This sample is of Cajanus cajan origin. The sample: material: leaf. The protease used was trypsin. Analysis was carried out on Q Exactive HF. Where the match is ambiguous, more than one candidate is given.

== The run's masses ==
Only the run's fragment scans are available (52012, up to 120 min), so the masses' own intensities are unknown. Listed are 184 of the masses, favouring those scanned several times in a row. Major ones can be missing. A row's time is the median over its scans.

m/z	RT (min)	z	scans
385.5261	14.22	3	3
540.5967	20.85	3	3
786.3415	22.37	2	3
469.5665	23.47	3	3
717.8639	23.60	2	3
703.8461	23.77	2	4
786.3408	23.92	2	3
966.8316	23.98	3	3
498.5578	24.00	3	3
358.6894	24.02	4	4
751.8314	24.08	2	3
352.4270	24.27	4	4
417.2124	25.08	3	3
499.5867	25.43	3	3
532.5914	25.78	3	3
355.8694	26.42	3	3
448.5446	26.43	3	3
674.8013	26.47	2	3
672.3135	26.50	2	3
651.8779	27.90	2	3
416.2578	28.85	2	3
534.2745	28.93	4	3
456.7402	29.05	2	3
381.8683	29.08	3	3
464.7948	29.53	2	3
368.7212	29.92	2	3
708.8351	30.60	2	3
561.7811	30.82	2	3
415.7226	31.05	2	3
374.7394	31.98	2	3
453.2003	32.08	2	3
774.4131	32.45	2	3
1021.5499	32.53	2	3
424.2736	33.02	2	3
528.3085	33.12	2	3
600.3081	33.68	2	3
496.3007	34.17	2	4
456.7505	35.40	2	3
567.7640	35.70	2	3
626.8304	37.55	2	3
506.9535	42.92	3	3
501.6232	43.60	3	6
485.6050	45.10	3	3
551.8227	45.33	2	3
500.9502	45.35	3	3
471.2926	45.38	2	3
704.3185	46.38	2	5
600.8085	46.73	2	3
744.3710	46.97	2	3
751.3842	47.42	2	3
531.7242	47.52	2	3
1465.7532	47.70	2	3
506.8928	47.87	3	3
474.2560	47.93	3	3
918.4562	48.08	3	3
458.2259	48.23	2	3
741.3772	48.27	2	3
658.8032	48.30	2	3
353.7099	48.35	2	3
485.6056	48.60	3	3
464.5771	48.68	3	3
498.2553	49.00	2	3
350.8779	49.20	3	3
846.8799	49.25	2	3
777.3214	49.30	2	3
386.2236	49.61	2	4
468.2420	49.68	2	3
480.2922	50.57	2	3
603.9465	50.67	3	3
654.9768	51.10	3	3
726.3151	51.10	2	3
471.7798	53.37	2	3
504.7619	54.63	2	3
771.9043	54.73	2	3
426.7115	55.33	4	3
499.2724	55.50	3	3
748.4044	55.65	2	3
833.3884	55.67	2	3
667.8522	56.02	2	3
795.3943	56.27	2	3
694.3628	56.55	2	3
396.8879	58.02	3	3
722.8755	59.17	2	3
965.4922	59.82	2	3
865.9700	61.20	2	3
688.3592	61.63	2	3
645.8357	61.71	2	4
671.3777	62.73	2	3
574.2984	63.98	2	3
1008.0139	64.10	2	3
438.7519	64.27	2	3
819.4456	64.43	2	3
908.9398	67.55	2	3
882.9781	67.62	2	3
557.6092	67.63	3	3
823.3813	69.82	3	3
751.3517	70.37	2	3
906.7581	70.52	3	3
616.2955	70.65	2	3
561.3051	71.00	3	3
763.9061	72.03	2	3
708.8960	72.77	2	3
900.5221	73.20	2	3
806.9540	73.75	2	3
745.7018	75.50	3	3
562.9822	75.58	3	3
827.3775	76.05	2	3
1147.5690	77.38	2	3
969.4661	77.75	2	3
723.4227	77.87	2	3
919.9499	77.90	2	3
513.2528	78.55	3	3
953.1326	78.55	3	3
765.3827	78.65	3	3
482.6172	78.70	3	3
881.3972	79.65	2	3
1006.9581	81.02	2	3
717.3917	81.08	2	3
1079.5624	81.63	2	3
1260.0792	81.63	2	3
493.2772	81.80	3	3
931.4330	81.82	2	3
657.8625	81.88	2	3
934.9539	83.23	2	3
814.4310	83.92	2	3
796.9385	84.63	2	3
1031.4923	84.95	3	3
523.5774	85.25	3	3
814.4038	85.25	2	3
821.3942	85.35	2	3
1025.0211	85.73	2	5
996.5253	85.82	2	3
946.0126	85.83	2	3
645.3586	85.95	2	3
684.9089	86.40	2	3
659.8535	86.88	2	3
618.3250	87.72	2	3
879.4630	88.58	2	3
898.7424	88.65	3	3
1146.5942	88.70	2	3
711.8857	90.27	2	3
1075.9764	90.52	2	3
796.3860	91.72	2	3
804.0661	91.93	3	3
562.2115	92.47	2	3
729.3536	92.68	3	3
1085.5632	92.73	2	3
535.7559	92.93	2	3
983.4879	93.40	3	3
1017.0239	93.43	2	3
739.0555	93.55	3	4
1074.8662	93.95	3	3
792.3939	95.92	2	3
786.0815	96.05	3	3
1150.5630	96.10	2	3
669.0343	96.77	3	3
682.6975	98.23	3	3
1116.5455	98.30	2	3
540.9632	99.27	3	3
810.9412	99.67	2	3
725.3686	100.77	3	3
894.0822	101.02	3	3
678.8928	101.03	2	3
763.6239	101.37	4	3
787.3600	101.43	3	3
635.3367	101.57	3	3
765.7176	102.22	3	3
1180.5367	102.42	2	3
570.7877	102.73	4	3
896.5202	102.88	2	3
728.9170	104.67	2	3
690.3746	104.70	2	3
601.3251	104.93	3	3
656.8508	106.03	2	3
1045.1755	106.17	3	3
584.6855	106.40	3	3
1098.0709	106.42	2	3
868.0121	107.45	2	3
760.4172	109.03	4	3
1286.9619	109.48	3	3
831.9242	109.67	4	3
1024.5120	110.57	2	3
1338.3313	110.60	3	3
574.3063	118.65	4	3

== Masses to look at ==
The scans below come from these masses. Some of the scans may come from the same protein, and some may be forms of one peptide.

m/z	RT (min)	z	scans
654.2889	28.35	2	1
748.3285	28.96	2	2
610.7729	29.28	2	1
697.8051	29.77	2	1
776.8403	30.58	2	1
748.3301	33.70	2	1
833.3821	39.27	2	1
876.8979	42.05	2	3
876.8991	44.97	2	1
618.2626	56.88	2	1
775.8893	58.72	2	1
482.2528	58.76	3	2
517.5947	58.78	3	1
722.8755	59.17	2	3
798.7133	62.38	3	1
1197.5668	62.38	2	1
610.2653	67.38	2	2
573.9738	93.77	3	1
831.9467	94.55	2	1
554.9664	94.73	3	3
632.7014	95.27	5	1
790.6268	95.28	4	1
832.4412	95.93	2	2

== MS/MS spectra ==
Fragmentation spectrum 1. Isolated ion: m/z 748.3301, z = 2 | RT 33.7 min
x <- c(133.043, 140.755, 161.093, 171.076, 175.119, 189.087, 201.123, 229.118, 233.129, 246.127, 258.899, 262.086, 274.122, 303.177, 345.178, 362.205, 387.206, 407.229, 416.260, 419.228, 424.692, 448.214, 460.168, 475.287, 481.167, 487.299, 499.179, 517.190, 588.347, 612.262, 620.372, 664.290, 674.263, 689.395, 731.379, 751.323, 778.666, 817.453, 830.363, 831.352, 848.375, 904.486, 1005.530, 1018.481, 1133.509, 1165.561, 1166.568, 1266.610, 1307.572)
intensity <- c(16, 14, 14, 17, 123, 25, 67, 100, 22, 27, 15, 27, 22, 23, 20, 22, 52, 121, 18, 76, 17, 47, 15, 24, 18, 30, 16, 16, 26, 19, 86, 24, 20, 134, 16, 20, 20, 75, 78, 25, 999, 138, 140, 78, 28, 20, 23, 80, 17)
Call: TSSSDGIPSSEASDR [near certain, 99%]
From: Carbonic anhydrase (KK1_039389, A0A151R9U9)
Ion assignments:
- y8, 848.375
- y1, 175.119
- y8-18, 830.363
- y10, 1018.481
- y4, 448.214
- y11, 1133.509
- y8-17, 831.352
- b2, 189.087
- y6, 664.290
- y7, 751.323
- b2-18, 171.076
- y13, 1307.572
- y8^2, 424.692
- b6-18, 517.190
- b5-18, 460.168
- a2, 161.093

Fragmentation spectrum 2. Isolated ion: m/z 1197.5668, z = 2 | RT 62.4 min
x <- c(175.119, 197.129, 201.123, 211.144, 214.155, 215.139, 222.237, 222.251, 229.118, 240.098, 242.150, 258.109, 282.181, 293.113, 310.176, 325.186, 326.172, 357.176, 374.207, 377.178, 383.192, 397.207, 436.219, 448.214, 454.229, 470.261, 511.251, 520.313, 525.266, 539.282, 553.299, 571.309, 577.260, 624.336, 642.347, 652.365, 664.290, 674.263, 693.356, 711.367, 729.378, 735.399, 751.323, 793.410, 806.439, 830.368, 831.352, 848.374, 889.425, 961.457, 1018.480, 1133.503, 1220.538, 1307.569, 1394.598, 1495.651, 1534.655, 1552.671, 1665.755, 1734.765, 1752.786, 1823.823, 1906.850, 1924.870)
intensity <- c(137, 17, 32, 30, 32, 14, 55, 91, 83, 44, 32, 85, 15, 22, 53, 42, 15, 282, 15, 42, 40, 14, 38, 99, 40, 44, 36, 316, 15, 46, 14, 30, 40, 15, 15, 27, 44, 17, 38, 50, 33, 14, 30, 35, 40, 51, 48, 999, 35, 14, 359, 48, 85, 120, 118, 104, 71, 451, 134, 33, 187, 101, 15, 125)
Against scan 1, this peptide measures about 898.47 Da heavier. Recurring here: that scan's y1, y4, y6, y7, y8, y10, y11 and y13.
Call: VEQITASLGTSSSDGIPSSEASDR [near certain, 99%]
From: Carbonic anhydrase (KK1_039389, A0A151R9U9)
Ion assignments:
- y8, 848.374
- y16, 1552.671
- y10, 1018.480
- b3, 357.176
- y18, 1752.786
- y1, 175.119
- y17, 1665.755
- y20, 1924.870
- y13, 1307.569
- y14, 1394.598
- y15, 1495.651
- y19, 1823.823
- y4, 448.214
- y12, 1220.538
- EQ internal, 258.109
- b2, 229.118
- y16-18, 1534.655
- y8-18, 830.368
- b7-18, 711.367
- y11, 1133.503
- y8-17, 831.352
- b4, 470.261
- y6, 664.290
- EQ-18 internal, 240.098
- y3, 377.178
- y5, 577.260
- DGIP internal, 383.192
- y18-18, 1734.765
- b7, 729.378
- QI internal, 242.150
- a2, 201.123
- QI-28 internal, 214.155
- IP internal, 211.144
- y7, 751.323
- b5, 571.309
- IT-18 internal, 197.129
- y20-18, 1906.850
- b6-18, 624.336
- b6, 642.347
- b5-18, 553.299
- IT internal, 215.139
- y9, 961.457

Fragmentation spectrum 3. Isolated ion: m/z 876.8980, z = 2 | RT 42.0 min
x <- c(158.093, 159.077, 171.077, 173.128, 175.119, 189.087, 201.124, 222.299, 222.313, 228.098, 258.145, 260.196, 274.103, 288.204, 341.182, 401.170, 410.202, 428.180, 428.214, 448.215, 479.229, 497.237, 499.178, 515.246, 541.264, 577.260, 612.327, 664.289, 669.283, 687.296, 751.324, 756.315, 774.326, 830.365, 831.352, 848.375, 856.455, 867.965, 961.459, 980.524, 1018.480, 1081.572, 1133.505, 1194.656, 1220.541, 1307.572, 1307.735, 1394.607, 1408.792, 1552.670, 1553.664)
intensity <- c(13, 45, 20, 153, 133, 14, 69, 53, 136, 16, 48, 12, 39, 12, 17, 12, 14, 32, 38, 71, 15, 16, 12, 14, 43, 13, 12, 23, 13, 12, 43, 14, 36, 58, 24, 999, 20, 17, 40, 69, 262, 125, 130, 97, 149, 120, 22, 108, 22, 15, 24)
Against scan 1, the neutral mass is about 257.14 Da heavier. Shared peaks include scan 1's y1, y4, y6, y7, y8, y10, y11 and y13.
Call: SLGTSSSDGIPSSEASDR [near certain, 99%]
From: Carbonic anhydrase (KK1_039389, A0A151R9U9)
Ion assignments:
- y8, 848.375
- y10, 1018.480
- a2, 173.128
- y12, 1220.541
- y1, 175.119
- y11, 1133.505
- y13, 1307.572
- y14, 1394.607
- y4, 448.215
- b2, 201.124
- y8-18, 830.365
- b3, 258.145
- GT internal, 159.077
- y7, 751.324
- y9, 961.459
- ASD internal, 274.103
- b5-18, 428.214
- b9-18, 774.326
- y8-17, 831.352
- y16 13C, 1553.664
- y6, 664.289
- TS-18 internal, 171.077
- b4-18, 341.182
- y16, 1552.670
- TS internal, 189.087
- b6-18, 515.246
- y5, 577.260
- y1-17, 158.093
- PSSE internal, 401.170

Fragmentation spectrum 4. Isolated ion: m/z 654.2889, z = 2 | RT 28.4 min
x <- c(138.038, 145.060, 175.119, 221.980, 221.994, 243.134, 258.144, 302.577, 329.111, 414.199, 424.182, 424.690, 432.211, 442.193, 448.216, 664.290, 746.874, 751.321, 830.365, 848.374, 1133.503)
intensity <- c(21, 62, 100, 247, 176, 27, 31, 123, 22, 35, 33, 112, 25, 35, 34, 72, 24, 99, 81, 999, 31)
Against scan 1, the neutral mass is about 188.08 Da lighter. Recurring here: scan 1's y1, y4, y6, y7, y8, y8^2 and y11.
Call: SSDGIPSSEASDR [near certain, 99%]
From: Carbonic anhydrase (KK1_039389, A0A151R9U9)
Ion assignments:
- y8, 848.374
- y8^2, 424.690
- y1, 175.119
- y7, 751.321
- y8-18, 830.365
- y6, 664.290
- b5-18, 442.193
- y4, 448.216
- y11, 1133.503
- b4-18, 329.111

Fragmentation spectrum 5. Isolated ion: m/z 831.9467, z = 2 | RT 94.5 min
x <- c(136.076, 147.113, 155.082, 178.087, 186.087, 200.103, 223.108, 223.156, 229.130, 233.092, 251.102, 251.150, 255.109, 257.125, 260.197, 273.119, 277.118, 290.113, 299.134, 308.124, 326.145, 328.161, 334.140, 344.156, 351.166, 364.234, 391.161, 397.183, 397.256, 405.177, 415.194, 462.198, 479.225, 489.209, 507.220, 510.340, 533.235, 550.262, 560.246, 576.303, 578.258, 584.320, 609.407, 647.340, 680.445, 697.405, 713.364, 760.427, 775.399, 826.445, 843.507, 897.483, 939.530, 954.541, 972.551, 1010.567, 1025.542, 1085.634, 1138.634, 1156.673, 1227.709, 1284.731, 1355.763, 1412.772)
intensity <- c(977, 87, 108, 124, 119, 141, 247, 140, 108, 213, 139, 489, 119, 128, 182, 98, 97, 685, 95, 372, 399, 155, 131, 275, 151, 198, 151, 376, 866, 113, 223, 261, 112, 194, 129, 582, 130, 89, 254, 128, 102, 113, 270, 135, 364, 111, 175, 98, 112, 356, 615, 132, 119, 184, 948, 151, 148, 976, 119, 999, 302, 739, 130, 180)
Call: YSGAGAAIEYAVLHLK [near certain, 99%]
From: Carbonic anhydrase (KK1_039389, A0A151R9U9)
Ion assignments:
- y10, 1156.673
- Y immonium, 136.076
- y9, 1085.634
- y8, 972.551
- y3, 397.256
- y12, 1284.731
- b3-18, 290.113
- y7, 843.507
- y4, 510.340
- LH internal, 251.150
- b3, 308.124
- y6, 680.445
- y11, 1227.709
- y5, 609.407
- b7-18, 560.246
- a2, 223.108
- b2-18, 233.092
- LHL internal, 364.234
- b6-18, 489.209
- y8-18, 954.541
- y2, 260.197
- AGA internal, 200.103
- LH-28 internal, 223.156
- b2, 251.102
- y13, 1355.763
- b6, 507.220
- GAGA internal, 257.125
- GAG internal, 186.087
- a6, 479.225
- b7, 578.258
- SGAG internal, 273.119
- a7, 550.262
- y1, 147.113

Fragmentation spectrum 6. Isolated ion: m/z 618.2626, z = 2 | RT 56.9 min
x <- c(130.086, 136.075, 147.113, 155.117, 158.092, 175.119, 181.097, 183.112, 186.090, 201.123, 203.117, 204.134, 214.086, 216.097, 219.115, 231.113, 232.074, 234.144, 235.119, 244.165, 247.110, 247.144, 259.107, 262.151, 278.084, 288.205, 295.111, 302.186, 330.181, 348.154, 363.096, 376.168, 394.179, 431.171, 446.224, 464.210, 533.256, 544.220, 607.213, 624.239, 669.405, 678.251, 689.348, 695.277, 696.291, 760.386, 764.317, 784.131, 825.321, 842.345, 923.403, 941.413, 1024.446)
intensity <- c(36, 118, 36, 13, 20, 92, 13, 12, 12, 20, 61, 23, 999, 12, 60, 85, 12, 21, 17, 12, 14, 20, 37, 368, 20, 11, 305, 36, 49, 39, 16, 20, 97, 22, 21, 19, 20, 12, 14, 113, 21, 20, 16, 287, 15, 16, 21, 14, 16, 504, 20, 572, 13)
Call: FM(ox)VFAC(cam)SDSR [near certain, 99%]
From: Carbonic anhydrase (KK1_039389, A0A151R9U9)
Ion assignments:
- y8, 941.413
- y7, 842.345
- y2, 262.151
- b2, 295.111
- y6, 695.277
- y5, 624.239
- b3, 394.179
- y1, 175.119
- b2-64, 231.113
- M(ox)V-28 internal, 219.115
- b3-64, 330.181
- y1-17, 158.092
- y6-17, 678.251
- b3-18, 376.168
- VF internal, 247.144
- y8-18, 923.403
- y4, 464.210
- y7-17, 825.321
- C(cam)SD internal, 363.096
- M(ox)V internal, 247.110
- y5-17, 607.213
- y9-64, 1024.446
- AC(cam) internal, 232.074

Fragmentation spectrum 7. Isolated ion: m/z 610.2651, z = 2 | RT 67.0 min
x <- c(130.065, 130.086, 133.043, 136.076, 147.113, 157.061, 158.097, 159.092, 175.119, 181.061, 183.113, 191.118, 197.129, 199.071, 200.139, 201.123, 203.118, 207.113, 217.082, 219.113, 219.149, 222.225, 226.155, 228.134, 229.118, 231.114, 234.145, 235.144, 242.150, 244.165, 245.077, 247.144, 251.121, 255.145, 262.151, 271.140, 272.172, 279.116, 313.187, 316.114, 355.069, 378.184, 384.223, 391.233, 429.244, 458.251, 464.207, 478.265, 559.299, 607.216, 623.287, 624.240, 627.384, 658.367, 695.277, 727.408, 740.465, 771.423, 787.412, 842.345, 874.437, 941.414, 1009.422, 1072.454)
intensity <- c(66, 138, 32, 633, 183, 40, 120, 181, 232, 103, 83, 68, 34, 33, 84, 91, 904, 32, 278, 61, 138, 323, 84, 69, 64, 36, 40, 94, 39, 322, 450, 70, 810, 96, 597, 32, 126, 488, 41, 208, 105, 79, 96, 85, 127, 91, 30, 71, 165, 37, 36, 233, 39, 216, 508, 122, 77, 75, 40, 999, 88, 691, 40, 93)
Relative to scan 6, this peptide measures about 16.00 Da lighter. Shared peaks include scan 6's y1, y2, y4, y5, y6, y7 and y8. Moved by the same mass: that scan's b2 to 279.116, b3 to 378.184.
Call: FMVFAC(cam)SDSR [near certain, 99%]
From: Carbonic anhydrase (KK1_039389, A0A151R9U9)
Ion assignments:
- y7, 842.345
- a2, 251.121
- y8, 941.414
- y2, 262.151
- y6, 695.277
- b2, 279.116
- y5, 624.240
- y1, 175.119
- VF-28 internal, 219.149
- y9, 1072.454
- b3, 378.184
- VF internal, 247.144
- FA-28 internal, 191.118
- FA internal, 219.113
- y5-17, 607.216
- MV internal, 231.114
- C(cam) immonium, 133.043
- y4, 464.207

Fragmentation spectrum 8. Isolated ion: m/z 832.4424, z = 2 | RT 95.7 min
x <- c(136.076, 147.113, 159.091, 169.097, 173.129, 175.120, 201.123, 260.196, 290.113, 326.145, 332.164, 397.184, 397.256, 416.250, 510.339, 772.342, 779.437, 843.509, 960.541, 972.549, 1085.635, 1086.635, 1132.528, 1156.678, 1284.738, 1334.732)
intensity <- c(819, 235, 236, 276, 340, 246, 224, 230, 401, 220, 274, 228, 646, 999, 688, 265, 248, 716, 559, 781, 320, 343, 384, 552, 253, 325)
Call: YSGAGAAIEYAVLHLK as its M+1 isotope [very likely, 90%]
From: Carbonic anhydrase (KK1_039389, A0A151R9U9)
Ion assignments:
- Y immonium, 136.076
- y8, 972.549
- y7, 843.509
- y4, 510.339
- y3, 397.256
- y10, 1156.678
- b3-18, 290.113
- y9 13C, 1086.635
- y9, 1085.635
- y12, 1284.738
- y1, 147.113
- y2, 260.196

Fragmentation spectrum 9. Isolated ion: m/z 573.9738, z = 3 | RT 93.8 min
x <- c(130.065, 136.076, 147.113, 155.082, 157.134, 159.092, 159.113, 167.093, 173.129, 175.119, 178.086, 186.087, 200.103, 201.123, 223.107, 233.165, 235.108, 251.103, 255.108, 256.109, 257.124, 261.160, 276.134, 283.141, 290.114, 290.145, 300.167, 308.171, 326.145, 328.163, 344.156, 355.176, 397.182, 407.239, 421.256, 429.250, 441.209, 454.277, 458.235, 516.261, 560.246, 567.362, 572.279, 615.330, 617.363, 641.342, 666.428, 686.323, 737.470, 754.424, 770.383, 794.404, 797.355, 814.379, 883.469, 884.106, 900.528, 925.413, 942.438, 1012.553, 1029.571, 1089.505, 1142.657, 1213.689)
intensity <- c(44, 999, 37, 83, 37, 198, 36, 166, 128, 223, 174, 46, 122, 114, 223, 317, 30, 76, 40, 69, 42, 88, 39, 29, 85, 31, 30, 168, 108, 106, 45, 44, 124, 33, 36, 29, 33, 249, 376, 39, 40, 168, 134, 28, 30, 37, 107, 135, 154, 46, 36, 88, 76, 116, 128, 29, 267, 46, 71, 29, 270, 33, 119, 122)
Compared with scan 5, this peptide measures about 57.02 Da heavier. The peaks in common include scan 5's b2 and y1. Moved by the same mass: scan 5's y3 to 454.277, y4 to 567.362, y5 to 666.428, y6 to 737.470, y7 to 900.528.
Call: YSGAGAAIEYAVLH(cam)LK [likely, 70%]
From: Carbonic anhydrase (KK1_039389, A0A151R9U9), if the peptide is right
Ion assignments:
- Y immonium, 136.076
- y8, 1029.571
- y7, 900.528
- y3, 454.277
- a2, 223.107
- y4, 567.362
- LH(cam) internal, 308.171
- y6, 737.470
- y10, 1213.689
- AGA internal, 200.103
- y9, 1142.657
- y5, 666.428
- b3-18, 290.114
- b2, 251.103
- GAG internal, 186.087
- GAGA internal, 257.124
- b7-18, 560.246
- y1, 147.113
- LH(cam)L internal, 421.256
- VLH(cam) internal, 407.239
- YA internal, 235.108
- y8-17, 1012.553

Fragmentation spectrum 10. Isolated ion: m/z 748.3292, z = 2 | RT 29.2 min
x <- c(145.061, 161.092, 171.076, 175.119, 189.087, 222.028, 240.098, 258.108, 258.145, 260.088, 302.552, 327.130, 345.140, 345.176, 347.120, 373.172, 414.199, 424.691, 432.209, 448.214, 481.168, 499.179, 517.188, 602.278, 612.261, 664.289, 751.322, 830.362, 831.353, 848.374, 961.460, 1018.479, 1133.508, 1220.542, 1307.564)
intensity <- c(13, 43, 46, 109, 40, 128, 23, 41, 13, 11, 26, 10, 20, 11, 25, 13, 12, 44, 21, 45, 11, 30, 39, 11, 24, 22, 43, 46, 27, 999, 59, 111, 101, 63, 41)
The same precursor as scan 1, but 4 min earlier. The peaks in common include scan 1's y4, y6, y7, y8, y8^2, y10, y11 and y13.
Call: TSSSDGIPSSEASDR [near certain, 99%]
From: Carbonic anhydrase (KK1_039389, A0A151R9U9)
Ion assignments:
- y8, 848.374
- y10, 1018.479
- y1, 175.119
- y11, 1133.508
- y12, 1220.542
- y9, 961.460
- b2-18, 171.076
- y8-18, 830.362
- y4, 448.214
- y8^2, 424.691
- y7, 751.322
- a2, 161.092
- y13, 1307.564
- b3-18, 258.108
- b2, 189.087
- b6-18, 517.188
- y8-17, 831.353
- SSDG internal, 347.120
- y6, 664.289
- b4-18, 345.140
- SDGI internal, 373.172
- SDG internal, 260.088

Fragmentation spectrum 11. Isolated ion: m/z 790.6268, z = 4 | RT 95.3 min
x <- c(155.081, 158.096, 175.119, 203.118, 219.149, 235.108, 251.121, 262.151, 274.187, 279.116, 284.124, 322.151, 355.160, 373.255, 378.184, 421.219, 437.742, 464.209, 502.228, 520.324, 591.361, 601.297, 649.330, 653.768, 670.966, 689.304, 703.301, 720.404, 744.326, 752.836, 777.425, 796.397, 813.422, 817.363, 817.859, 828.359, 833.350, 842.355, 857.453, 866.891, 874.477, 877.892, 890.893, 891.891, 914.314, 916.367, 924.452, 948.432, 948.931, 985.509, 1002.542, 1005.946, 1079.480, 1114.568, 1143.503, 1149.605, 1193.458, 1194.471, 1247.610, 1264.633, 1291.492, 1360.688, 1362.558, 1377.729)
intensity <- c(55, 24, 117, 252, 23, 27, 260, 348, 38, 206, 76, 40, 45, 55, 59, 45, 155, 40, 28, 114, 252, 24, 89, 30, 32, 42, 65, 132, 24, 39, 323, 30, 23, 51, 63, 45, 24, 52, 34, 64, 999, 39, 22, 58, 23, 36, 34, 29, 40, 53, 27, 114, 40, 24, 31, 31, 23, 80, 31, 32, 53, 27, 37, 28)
Relative to scan 7, this peptide measures about 1939.96 Da heavier. Shared peaks include that scan's b2, b3 and y1.
Call: FMVFACSDSRVCPSH(ox)VLDFQPGEAFVVR [likely, 75%]; or FMVFACSDSRVCP(ox)SHVLDFQPGEAFVVR [long shot, 20%]; or FM(ox)VFACSDSRVCPSHVLDFQPGEAFVVR [long shot, 5%]
From: Carbonic anhydrase (KK1_039389, A0A151R9U9)
Ion assignments (top candidate):
- y8, 874.477
- y7, 777.425
- a2, 251.121
- y5, 591.361
- b2, 279.116
- y8^2, 437.742
- y6, 720.404
- y1, 175.119
- y4, 520.324
- b18^2, 1005.946
- PGE internal, 284.124
- b3, 378.184
- b16^2, 891.891
- y3, 373.255
- PG internal, 155.081
- y9-17, 985.509
- b15^2, 842.355
- PGEA internal, 355.160
- b17^2 13C, 948.931
- b19^2, 1079.480
- y2, 274.187
- y8-17, 857.453
- b18^3, 670.966
- y11, 1264.633
- y11-17, 1247.610
- y10, 1149.605
- b20^2, 1143.503
- b17^2, 948.432
- PGEAF internal, 502.228
- y12-17, 1360.688
- y9, 1002.542
- PGEAFV internal, 601.297
- b15-18^2, 833.350

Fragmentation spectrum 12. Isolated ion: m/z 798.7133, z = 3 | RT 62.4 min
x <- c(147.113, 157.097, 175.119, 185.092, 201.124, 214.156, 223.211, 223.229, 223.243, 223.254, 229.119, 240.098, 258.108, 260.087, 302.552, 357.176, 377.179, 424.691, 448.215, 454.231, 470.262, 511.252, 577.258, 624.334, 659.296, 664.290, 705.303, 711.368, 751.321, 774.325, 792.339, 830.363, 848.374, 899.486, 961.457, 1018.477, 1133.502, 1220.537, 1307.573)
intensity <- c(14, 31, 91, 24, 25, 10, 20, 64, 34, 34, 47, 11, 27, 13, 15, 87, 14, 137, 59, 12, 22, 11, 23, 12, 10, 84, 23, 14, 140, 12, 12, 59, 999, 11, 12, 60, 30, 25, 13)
Same neutral mass as scan 2, at another charge and at about the same time. The peaks in common include scan 2's y6, y7, y8, y9, y10, y11, y12 and y13.
Call: VEQITASLGTSSSDGIPSSEASDR [near certain, 99%]
From: Carbonic anhydrase (KK1_039389, A0A151R9U9)
Ion assignments:
- y8, 848.374
- y7, 751.321
- y8^2, 424.691
- y1, 175.119
- b3, 357.176
- y6, 664.290
- y10, 1018.477
- y8-18, 830.363
- y4, 448.215
- b2, 229.119
- PS-28 internal, 157.097
- y11, 1133.502
- EQ internal, 258.108
- y12, 1220.537
- a2, 201.124
- PS internal, 185.092
- y5, 577.258
- b4, 470.262
- y3, 377.179
- b7-18, 711.368
- SDG internal, 260.087
- y13, 1307.573
- b6-18, 624.334
- y9, 961.457
- EQ-18 internal, 240.098
- b9, 899.486

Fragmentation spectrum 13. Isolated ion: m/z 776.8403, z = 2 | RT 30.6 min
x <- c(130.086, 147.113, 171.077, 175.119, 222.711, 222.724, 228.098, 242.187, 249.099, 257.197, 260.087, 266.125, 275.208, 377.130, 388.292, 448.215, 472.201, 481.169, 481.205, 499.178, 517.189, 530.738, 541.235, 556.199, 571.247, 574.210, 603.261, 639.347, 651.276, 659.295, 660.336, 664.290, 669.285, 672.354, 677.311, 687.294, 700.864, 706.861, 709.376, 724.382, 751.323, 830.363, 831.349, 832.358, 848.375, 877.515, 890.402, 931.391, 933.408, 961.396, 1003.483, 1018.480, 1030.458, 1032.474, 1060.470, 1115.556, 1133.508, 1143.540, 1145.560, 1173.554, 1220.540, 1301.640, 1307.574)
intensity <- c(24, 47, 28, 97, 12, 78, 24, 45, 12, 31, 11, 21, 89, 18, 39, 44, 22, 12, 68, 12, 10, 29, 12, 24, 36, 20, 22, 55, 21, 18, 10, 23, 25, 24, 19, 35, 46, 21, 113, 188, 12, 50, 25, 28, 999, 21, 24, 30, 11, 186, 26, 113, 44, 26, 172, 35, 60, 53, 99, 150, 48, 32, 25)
Relative to scan 1, the neutral mass is about 57.02 Da heavier. Recurring here: that scan's y1, y4, y6, y7, y8, y10, y11 and y13.
Call: GTSSSDGIPSSEASDR [near certain, 99%]
From: Carbonic anhydrase (KK1_039389, A0A151R9U9)
Ion assignments:
- y8, 848.375
- y10, 1018.480
- y1, 175.119
- y11, 1133.508
- y8-18, 830.363
- y12, 1220.540
- y4, 448.215
- b8-18, 687.294
- y8-17, 831.349
- y13, 1307.574
- b3-18, 228.098
- y6, 664.290
- PSSEA internal, 472.201
- b7-18, 574.210
- SSSD internal, 377.130
- y7, 751.323
- SDG internal, 260.087
- b6-18, 517.189

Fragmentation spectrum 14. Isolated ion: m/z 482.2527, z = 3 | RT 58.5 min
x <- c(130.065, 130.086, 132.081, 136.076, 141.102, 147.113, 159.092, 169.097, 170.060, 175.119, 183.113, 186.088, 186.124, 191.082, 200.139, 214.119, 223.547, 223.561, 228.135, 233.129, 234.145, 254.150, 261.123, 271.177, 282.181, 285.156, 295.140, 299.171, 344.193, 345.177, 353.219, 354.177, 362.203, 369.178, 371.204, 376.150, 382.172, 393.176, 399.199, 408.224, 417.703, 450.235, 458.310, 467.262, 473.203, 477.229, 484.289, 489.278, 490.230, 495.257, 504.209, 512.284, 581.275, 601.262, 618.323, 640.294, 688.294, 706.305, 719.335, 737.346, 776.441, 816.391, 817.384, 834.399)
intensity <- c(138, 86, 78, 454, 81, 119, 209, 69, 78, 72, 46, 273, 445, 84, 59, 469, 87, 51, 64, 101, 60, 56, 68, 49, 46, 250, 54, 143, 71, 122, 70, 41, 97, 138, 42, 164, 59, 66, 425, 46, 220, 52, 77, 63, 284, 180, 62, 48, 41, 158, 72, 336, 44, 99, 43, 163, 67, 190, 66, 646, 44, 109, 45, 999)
Call: NVANIVPPYDQSK [near certain, 99%]
From: Carbonic anhydrase (KK1_039389, A0A151R9U9)
Ion assignments:
- y7, 834.399
- y6, 737.346
- b2, 214.119
- Y immonium, 136.076
- a2, 186.124
- b4, 399.199
- b5, 512.284
- PPYD internal, 473.203
- AN internal, 186.088
- b3, 285.156
- y7^2, 417.703
- y4, 477.229
- PYD internal, 376.150
- y5, 640.294
- b5-17, 495.257
- ANI internal, 299.171
- y6^2, 369.178
- y3-17, 345.177
- y1, 147.113
- y7-18, 816.391
- PY-28 internal, 233.129
- PPYDQ internal, 601.262
- y3, 362.203
- y1-17, 130.086
- PYDQ internal, 504.209
- y3-18, 344.193
- PY internal, 261.123
- PPYDQS internal, 688.294
- y6-18, 719.335
- NI internal, 228.135
- a5, 484.289
- y2, 234.145
- NI-28 internal, 200.139
- b4-17, 382.172
- a4, 371.204

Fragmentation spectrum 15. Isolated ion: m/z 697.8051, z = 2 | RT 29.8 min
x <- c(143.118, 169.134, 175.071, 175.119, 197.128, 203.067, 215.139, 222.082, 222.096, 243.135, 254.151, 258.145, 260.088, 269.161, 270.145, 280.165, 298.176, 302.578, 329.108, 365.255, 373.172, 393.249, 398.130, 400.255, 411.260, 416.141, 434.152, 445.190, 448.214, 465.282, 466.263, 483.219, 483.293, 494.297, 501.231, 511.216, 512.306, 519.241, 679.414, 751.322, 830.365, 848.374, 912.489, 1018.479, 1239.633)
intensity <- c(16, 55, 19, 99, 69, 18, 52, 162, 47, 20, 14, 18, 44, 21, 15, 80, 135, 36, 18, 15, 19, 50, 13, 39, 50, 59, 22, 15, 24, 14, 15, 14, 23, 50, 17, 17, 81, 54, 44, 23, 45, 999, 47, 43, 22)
Against scan 4, this peptide measures about 87.03 Da heavier. Shared peaks include scan 4's y1, y4, y7 and y8.
Call: SSSDGIPSSEASDR [near certain, 99%]
From: Carbonic anhydrase (KK1_039389, A0A151R9U9)
Ion assignments:
- y8, 848.374
- IPS internal, 298.176
- y1, 175.119
- IPS-18 internal, 280.165
- b5-18, 416.141
- y8-18, 830.365
- SDG internal, 260.088
- y10, 1018.479
- y4, 448.214
- y7, 751.322
- b5, 434.152
- SDGI internal, 373.172
- b2, 175.071
- SD internal, 203.067
- y10-17^2, 501.231

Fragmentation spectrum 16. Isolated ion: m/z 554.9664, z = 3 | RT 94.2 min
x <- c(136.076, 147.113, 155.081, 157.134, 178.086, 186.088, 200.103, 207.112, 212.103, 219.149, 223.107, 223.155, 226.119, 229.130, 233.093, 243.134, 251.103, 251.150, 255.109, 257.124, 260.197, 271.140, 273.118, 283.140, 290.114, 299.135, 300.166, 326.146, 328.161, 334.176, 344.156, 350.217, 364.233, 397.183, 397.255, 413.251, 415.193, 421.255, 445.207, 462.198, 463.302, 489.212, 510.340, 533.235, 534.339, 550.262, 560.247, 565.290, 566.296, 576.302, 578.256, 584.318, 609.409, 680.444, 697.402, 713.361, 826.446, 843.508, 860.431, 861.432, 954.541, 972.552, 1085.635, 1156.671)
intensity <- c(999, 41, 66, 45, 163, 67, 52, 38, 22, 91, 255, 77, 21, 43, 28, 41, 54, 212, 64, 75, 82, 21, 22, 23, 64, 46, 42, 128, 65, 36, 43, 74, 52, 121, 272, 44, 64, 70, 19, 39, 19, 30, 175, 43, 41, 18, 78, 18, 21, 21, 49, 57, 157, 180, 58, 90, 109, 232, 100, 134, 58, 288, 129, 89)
Same neutral mass as scan 5, at another charge and at about the same time. Shared peaks include scan 5's y3, y4, y5, y6, y7, y8, y9 and y10.
Call: YSGAGAAIEYAVLHLK [near certain, 99%]
From: Carbonic anhydrase (KK1_039389, A0A151R9U9)
Ion assignments:
- Y immonium, 136.076
- y8, 972.552
- y3, 397.255
- a2, 223.107
- y7, 843.508
- LH internal, 251.150
- y6, 680.444
- y4, 510.340
- y5, 609.409
- y9, 1085.635
- y10, 1156.671
- y2, 260.197
- b7-18, 560.247
- LH-28 internal, 223.155
- GAGA internal, 257.124
- VLH internal, 350.217
- AVLH internal, 421.255
- GAG internal, 186.088
- b3-18, 290.114
- y8-18, 954.541
- b2, 251.103
- LHL internal, 364.233
- AGA internal, 200.103
- b7, 578.256
- IE internal, 243.134
- y1, 147.113
- YAV internal, 334.176
- b6-18, 489.212
- b2-18, 233.093
- SGAG internal, 273.118
- AGAA internal, 271.140
- VLHL internal, 463.302
- a7, 550.262

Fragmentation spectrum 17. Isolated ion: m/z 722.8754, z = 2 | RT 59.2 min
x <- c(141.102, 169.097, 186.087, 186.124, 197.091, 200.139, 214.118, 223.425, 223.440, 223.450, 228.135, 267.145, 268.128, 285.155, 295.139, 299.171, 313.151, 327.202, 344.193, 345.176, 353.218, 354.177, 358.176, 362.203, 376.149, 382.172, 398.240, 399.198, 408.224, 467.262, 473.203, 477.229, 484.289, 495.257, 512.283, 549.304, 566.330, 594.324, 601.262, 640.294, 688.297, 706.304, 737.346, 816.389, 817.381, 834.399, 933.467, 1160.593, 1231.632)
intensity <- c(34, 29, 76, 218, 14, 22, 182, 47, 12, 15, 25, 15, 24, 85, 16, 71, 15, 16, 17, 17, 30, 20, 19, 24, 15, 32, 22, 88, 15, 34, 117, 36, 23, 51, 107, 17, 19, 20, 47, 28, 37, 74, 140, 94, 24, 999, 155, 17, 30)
Same neutral mass as scan 14, in a different charge state. The peaks in common include that scan's b3, b4, b5, y3, y4, y5, y6 and y7.
Call: NVANIVPPYDQSK [near certain, 99%]
From: Carbonic anhydrase (KK1_039389, A0A151R9U9)
Ion assignments:
- y7, 834.399
- a2, 186.124
- b2, 214.118
- y8, 933.467
- y6, 737.346
- PPYD internal, 473.203
- b5, 512.283
- y7-18, 816.389
- b4, 399.198
- b3, 285.155
- AN internal, 186.087
- ANI internal, 299.171
- b5-17, 495.257
- PPYDQ internal, 601.262
- PPYDQS internal, 688.297
- y4, 477.229
- b4-17, 382.172
- y11, 1231.632
- y5, 640.294
- NI internal, 228.135
- b3-17, 268.128
- y3, 362.203
- a5, 484.289
- VANI internal, 398.240
- NI-28 internal, 200.139
- b6-17, 594.324
- PPY internal, 358.176
- y10, 1160.593
- y3-17, 345.176
- y3-18, 344.193
- NIV internal, 327.202
- PYD internal, 376.149
- b3-18, 267.145
- b2-17, 197.091

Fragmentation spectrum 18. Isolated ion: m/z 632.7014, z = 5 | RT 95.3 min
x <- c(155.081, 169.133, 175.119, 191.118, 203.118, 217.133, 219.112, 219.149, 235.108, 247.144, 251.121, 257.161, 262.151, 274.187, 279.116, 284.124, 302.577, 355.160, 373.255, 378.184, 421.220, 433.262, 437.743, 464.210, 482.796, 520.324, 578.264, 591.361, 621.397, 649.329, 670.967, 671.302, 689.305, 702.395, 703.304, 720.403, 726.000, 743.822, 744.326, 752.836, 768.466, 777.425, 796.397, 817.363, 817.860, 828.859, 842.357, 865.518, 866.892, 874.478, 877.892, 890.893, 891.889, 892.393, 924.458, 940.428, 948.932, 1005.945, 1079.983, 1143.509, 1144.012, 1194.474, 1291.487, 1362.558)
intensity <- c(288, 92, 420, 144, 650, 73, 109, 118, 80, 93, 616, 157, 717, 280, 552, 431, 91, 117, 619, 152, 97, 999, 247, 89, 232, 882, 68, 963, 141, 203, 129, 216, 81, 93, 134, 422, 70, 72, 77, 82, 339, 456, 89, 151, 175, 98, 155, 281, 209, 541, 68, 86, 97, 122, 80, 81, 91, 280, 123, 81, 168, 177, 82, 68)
Compared with scan 7, the neutral mass is about 1939.95 Da heavier. Shared peaks include scan 7's b2, b3 and y1.
Call: FMVFACSDSRVCPSH(ox)VLDFQPGEAFVVR [likely, 70%]; or FMVFACSDSRVCP(ox)SHVLDFQPGEAFVVR [long shot, 20%]
From: Carbonic anhydrase (KK1_039389, A0A151R9U9)
Ion assignments (top candidate):
- y5, 591.361
- y4, 520.324
- y3, 373.255
- a2, 251.121
- b2, 279.116
- y8, 874.478
- y7, 777.425
- PGE internal, 284.124
- y6, 720.403
- y1, 175.119
- PG internal, 155.081
- y2, 274.187
- b18^2, 1005.945
- y8^2, 437.743
- b18^3 13C, 671.302
- b20^2 13C, 1144.012
- y2-17, 257.161
- b15^2, 842.357
- b3, 378.184
- FA-28 internal, 191.118
- b18^3, 670.967
- b16^2 13C, 892.393
- VF-28 internal, 219.149
- PGEA internal, 355.160
- FA internal, 219.112
- b16^2, 891.889
- y6-18, 702.395
- VF internal, 247.144
- b20^2, 1143.509

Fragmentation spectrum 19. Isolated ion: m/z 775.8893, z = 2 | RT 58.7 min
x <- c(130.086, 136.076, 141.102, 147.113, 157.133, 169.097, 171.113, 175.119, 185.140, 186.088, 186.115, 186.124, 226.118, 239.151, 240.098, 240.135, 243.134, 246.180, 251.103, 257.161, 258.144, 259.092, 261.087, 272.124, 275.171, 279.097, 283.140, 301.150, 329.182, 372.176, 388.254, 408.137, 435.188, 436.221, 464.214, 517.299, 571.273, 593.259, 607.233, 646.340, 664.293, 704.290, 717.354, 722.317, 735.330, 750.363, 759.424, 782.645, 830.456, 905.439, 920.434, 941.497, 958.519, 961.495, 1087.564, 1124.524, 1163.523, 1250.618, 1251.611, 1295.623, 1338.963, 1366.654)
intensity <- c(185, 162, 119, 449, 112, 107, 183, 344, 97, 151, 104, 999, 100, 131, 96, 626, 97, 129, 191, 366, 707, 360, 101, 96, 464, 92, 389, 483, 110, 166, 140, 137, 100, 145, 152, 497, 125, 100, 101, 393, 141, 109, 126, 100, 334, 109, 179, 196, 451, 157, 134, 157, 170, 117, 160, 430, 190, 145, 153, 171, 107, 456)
Call: GKDYEQAIEELQK [near certain, 99%]
From: Carbonic anhydrase (KK1_039389, A0A151R9U9)
Ion assignments:
- b2, 186.124
- y2-17, 258.144
- y4, 517.299
- b3, 301.150
- y2, 275.171
- y7, 830.456
- y1, 147.113
- y5, 646.340
- b3-18, 283.140
- y2-18, 257.161
- EE internal, 259.092
- DY-28 internal, 251.103
- b10, 1163.523
- y1-17, 130.086
- y6, 759.424
- y8, 958.519
- IEE internal, 372.176
- Y immonium, 136.076
- y9, 1087.564
- b8, 905.439
- y8-17, 941.497
- y10 13C, 1251.611
- b4, 464.214
- y10, 1250.618
- a4, 436.221
- y3, 388.254
- DYE internal, 408.137
- b6-17, 704.290
- b2-17, 169.097
- b5, 593.259
- IE internal, 243.134
- DY internal, 279.097

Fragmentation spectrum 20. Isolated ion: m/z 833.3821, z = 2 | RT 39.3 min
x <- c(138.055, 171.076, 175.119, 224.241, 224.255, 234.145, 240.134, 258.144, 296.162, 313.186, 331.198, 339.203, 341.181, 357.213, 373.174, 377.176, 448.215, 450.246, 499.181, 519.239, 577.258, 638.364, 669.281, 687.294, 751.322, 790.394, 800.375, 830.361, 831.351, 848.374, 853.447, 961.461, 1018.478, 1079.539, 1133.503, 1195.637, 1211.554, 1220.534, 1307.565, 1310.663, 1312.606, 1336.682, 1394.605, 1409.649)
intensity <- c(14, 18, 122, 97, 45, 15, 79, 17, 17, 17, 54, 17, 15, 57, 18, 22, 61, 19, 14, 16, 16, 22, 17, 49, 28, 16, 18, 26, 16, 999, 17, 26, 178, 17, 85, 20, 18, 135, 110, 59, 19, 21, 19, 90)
Compared with scan 3, the neutral mass is about 87.03 Da lighter. Shared peaks include that scan's y7, y8, y9, y10, y11, y12, y13 and y14.
Call: LGTSSSDGIPSSEASDR [near certain, 99%]
From: Carbonic anhydrase (KK1_039389, A0A151R9U9)
Ion assignments:
- y8, 848.374
- y10, 1018.478
- y12, 1220.534
- y1, 175.119
- y13, 1307.565
- y11, 1133.503
- y4, 448.215
- b8-18, 687.294
- y7, 751.322
- y9, 961.461
- y8-18, 830.361
- y3, 377.176
- y14, 1394.605
- SDGI internal, 373.174
- b9-18, 800.375
- y8-17, 831.351
- y5, 577.258
- b4-18, 341.181

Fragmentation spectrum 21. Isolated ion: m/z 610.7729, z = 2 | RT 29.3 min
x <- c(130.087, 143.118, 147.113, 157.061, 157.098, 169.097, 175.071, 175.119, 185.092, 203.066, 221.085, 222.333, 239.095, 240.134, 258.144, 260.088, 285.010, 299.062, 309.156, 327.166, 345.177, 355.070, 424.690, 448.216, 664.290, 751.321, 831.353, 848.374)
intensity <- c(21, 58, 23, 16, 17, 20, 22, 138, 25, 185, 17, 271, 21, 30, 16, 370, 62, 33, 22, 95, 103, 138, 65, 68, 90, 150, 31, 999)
Compared with scan 4, the neutral mass is about 87.03 Da lighter. The peaks in common include scan 4's y1, y4, y6, y7, y8 and y8^2.
Call: SDGIPSSEASDR [near certain, 99%]
From: Carbonic anhydrase (KK1_039389, A0A151R9U9)
Ion assignments:
- y8, 848.374
- b3, 260.088
- b2, 203.066
- y7, 751.321
- y1, 175.119
- y6, 664.290
- y4, 448.216
- y8^2, 424.690
- y8-17, 831.353
- PS internal, 185.092
- a2, 175.071
- PS-28 internal, 157.098

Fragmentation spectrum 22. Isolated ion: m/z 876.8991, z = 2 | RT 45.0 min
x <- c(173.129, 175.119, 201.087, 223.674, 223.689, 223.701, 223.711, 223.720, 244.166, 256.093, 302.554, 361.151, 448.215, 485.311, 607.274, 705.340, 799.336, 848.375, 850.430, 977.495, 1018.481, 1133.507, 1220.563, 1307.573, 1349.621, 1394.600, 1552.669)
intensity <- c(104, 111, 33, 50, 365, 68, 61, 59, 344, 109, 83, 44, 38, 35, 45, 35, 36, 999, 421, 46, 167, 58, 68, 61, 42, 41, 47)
The same precursor as scan 3, but 3 min later. The peaks in common include that scan's y1, y4, y8, y10, y11, y13, y14 and y16.
Call: SLGTSSSDGIPSSEASDR [very likely, 90%]
From: Carbonic anhydrase (KK1_039389, A0A151R9U9)
Ion assignments:
- y8, 848.375
- y10, 1018.481
- y1, 175.119
- a2, 173.129
- y13, 1307.573
- y11, 1133.507
- y16, 1552.669
- y14, 1394.600
- y4, 448.215
- EA internal, 201.087

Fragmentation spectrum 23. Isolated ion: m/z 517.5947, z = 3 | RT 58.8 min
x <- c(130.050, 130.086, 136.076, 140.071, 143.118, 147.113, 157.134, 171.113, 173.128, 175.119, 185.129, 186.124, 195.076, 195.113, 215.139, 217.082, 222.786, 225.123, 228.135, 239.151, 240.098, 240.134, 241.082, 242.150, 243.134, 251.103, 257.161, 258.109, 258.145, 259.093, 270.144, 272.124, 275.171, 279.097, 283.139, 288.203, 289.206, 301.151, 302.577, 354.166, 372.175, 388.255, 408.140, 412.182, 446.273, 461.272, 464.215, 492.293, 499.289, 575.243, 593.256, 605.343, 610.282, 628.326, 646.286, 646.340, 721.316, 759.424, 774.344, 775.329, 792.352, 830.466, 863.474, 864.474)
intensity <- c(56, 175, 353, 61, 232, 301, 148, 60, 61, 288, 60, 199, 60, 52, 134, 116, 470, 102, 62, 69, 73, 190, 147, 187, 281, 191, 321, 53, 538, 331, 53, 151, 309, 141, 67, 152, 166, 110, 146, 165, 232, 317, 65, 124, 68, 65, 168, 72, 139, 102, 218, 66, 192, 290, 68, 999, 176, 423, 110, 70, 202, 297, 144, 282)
The same neutral mass as scan 19, at another charge and at about the same time. Recurring here: scan 19's b4, b5, y1, y2, y3, y5, y6 and y7.
Call: GKDYEQAIEELQK [near certain, 99%]
From: Carbonic anhydrase (KK1_039389, A0A151R9U9)
Ion assignments:
- y5, 646.340
- y2-17, 258.145
- y6, 759.424
- Y immonium, 136.076
- EE internal, 259.093
- y2-18, 257.161
- y3, 388.255
- y2, 275.171
- y1, 147.113
- y7, 830.466
- y5-18, 628.326
- IE internal, 243.134
- IEE internal, 372.175
- b5, 593.256
- b7, 792.352
- b2, 186.124
- DY-28 internal, 251.103
- LQ internal, 242.150
- b6, 721.316
- y1-17, 130.086
- b4, 464.215
- IEE-18 internal, 354.166
- AI-28 internal, 157.134
- EE-18 internal, 241.082
- DY internal, 279.097
- y4-18, 499.289
- IE-28 internal, 215.139
- b7-18, 774.344
- b3, 301.151
- IE-18 internal, 225.123
- b5-18, 575.243
- EQ-18 internal, 240.098
- b7-17, 775.329
- b3-18, 283.139
- DYE internal, 408.140
- AI internal, 185.129
- EQ internal, 258.109

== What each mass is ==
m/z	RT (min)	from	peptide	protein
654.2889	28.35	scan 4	SSDGIPSSEASDR	Carbonic anhydrase (A0A151R9U9)
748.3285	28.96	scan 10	TSSSDGIPSSEASDR	Carbonic anhydrase (A0A151R9U9)
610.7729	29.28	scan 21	SDGIPSSEASDR	Carbonic anhydrase (A0A151R9U9)
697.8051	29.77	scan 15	SSSDGIPSSEASDR	Carbonic anhydrase (A0A151R9U9)
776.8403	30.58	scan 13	GTSSSDGIPSSEASDR	Carbonic anhydrase (A0A151R9U9)
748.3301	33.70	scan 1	TSSSDGIPSSEASDR	Carbonic anhydrase (A0A151R9U9)
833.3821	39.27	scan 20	LGTSSSDGIPSSEASDR	Carbonic anhydrase (A0A151R9U9)
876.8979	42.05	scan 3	SLGTSSSDGIPSSEASDR	Carbonic anhydrase (A0A151R9U9)
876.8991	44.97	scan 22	SLGTSSSDGIPSSEASDR	Carbonic anhydrase (A0A151R9U9)
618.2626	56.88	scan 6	FM(ox)VFAC(cam)SDSR	Carbonic anhydrase (A0A151R9U9)
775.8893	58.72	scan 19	GKDYEQAIEELQK	Carbonic anhydrase (A0A151R9U9)
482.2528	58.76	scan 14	NVANIVPPYDQSK	Carbonic anhydrase (A0A151R9U9)
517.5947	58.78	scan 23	GKDYEQAIEELQK	Carbonic anhydrase (A0A151R9U9)
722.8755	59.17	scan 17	NVANIVPPYDQSK	Carbonic anhydrase (A0A151R9U9)
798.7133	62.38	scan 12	VEQITASLGTSSSDGIPSSEASDR	Carbonic anhydrase (A0A151R9U9)
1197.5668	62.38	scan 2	VEQITASLGTSSSDGIPSSEASDR	Carbonic anhydrase (A0A151R9U9)
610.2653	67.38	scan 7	FMVFAC(cam)SDSR	Carbonic anhydrase (A0A151R9U9)
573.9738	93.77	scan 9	YSGAGAAIEYAVLH(cam)LK (uncertain)	Carbonic anhydrase (A0A151R9U9), if the peptide is right
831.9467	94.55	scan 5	YSGAGAAIEYAVLHLK	Carbonic anhydrase (A0A151R9U9)
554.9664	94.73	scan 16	YSGAGAAIEYAVLHLK	Carbonic anhydrase (A0A151R9U9)
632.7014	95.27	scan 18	FMVFACSDSRVCPSH(ox)VLDFQPGEAFVVR (site uncertain)	Carbonic anhydrase (A0A151R9U9)
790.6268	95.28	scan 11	FMVFACSDSRVCPSH(ox)VLDFQPGEAFVVR (site uncertain)	Carbonic anhydrase (A0A151R9U9)
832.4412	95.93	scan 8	YSGAGAAIEYAVLHLK as its M+1 isotope	Carbonic anhydrase (A0A151R9U9)

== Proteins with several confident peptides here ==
- Scans 1, 2, 3, 4, 5, 6, 7, 8, 10, 11, 12, 13, 14, 15, 16, 17, 18, 19, 20, 21, 22 and 23: 13 peptides of Carbonic anhydrase (KK1_039389, A0A151R9U9). These scans cover residues 73-85, 101-124 and 155-211 of its 329 residues. Scan 9 may belong here too.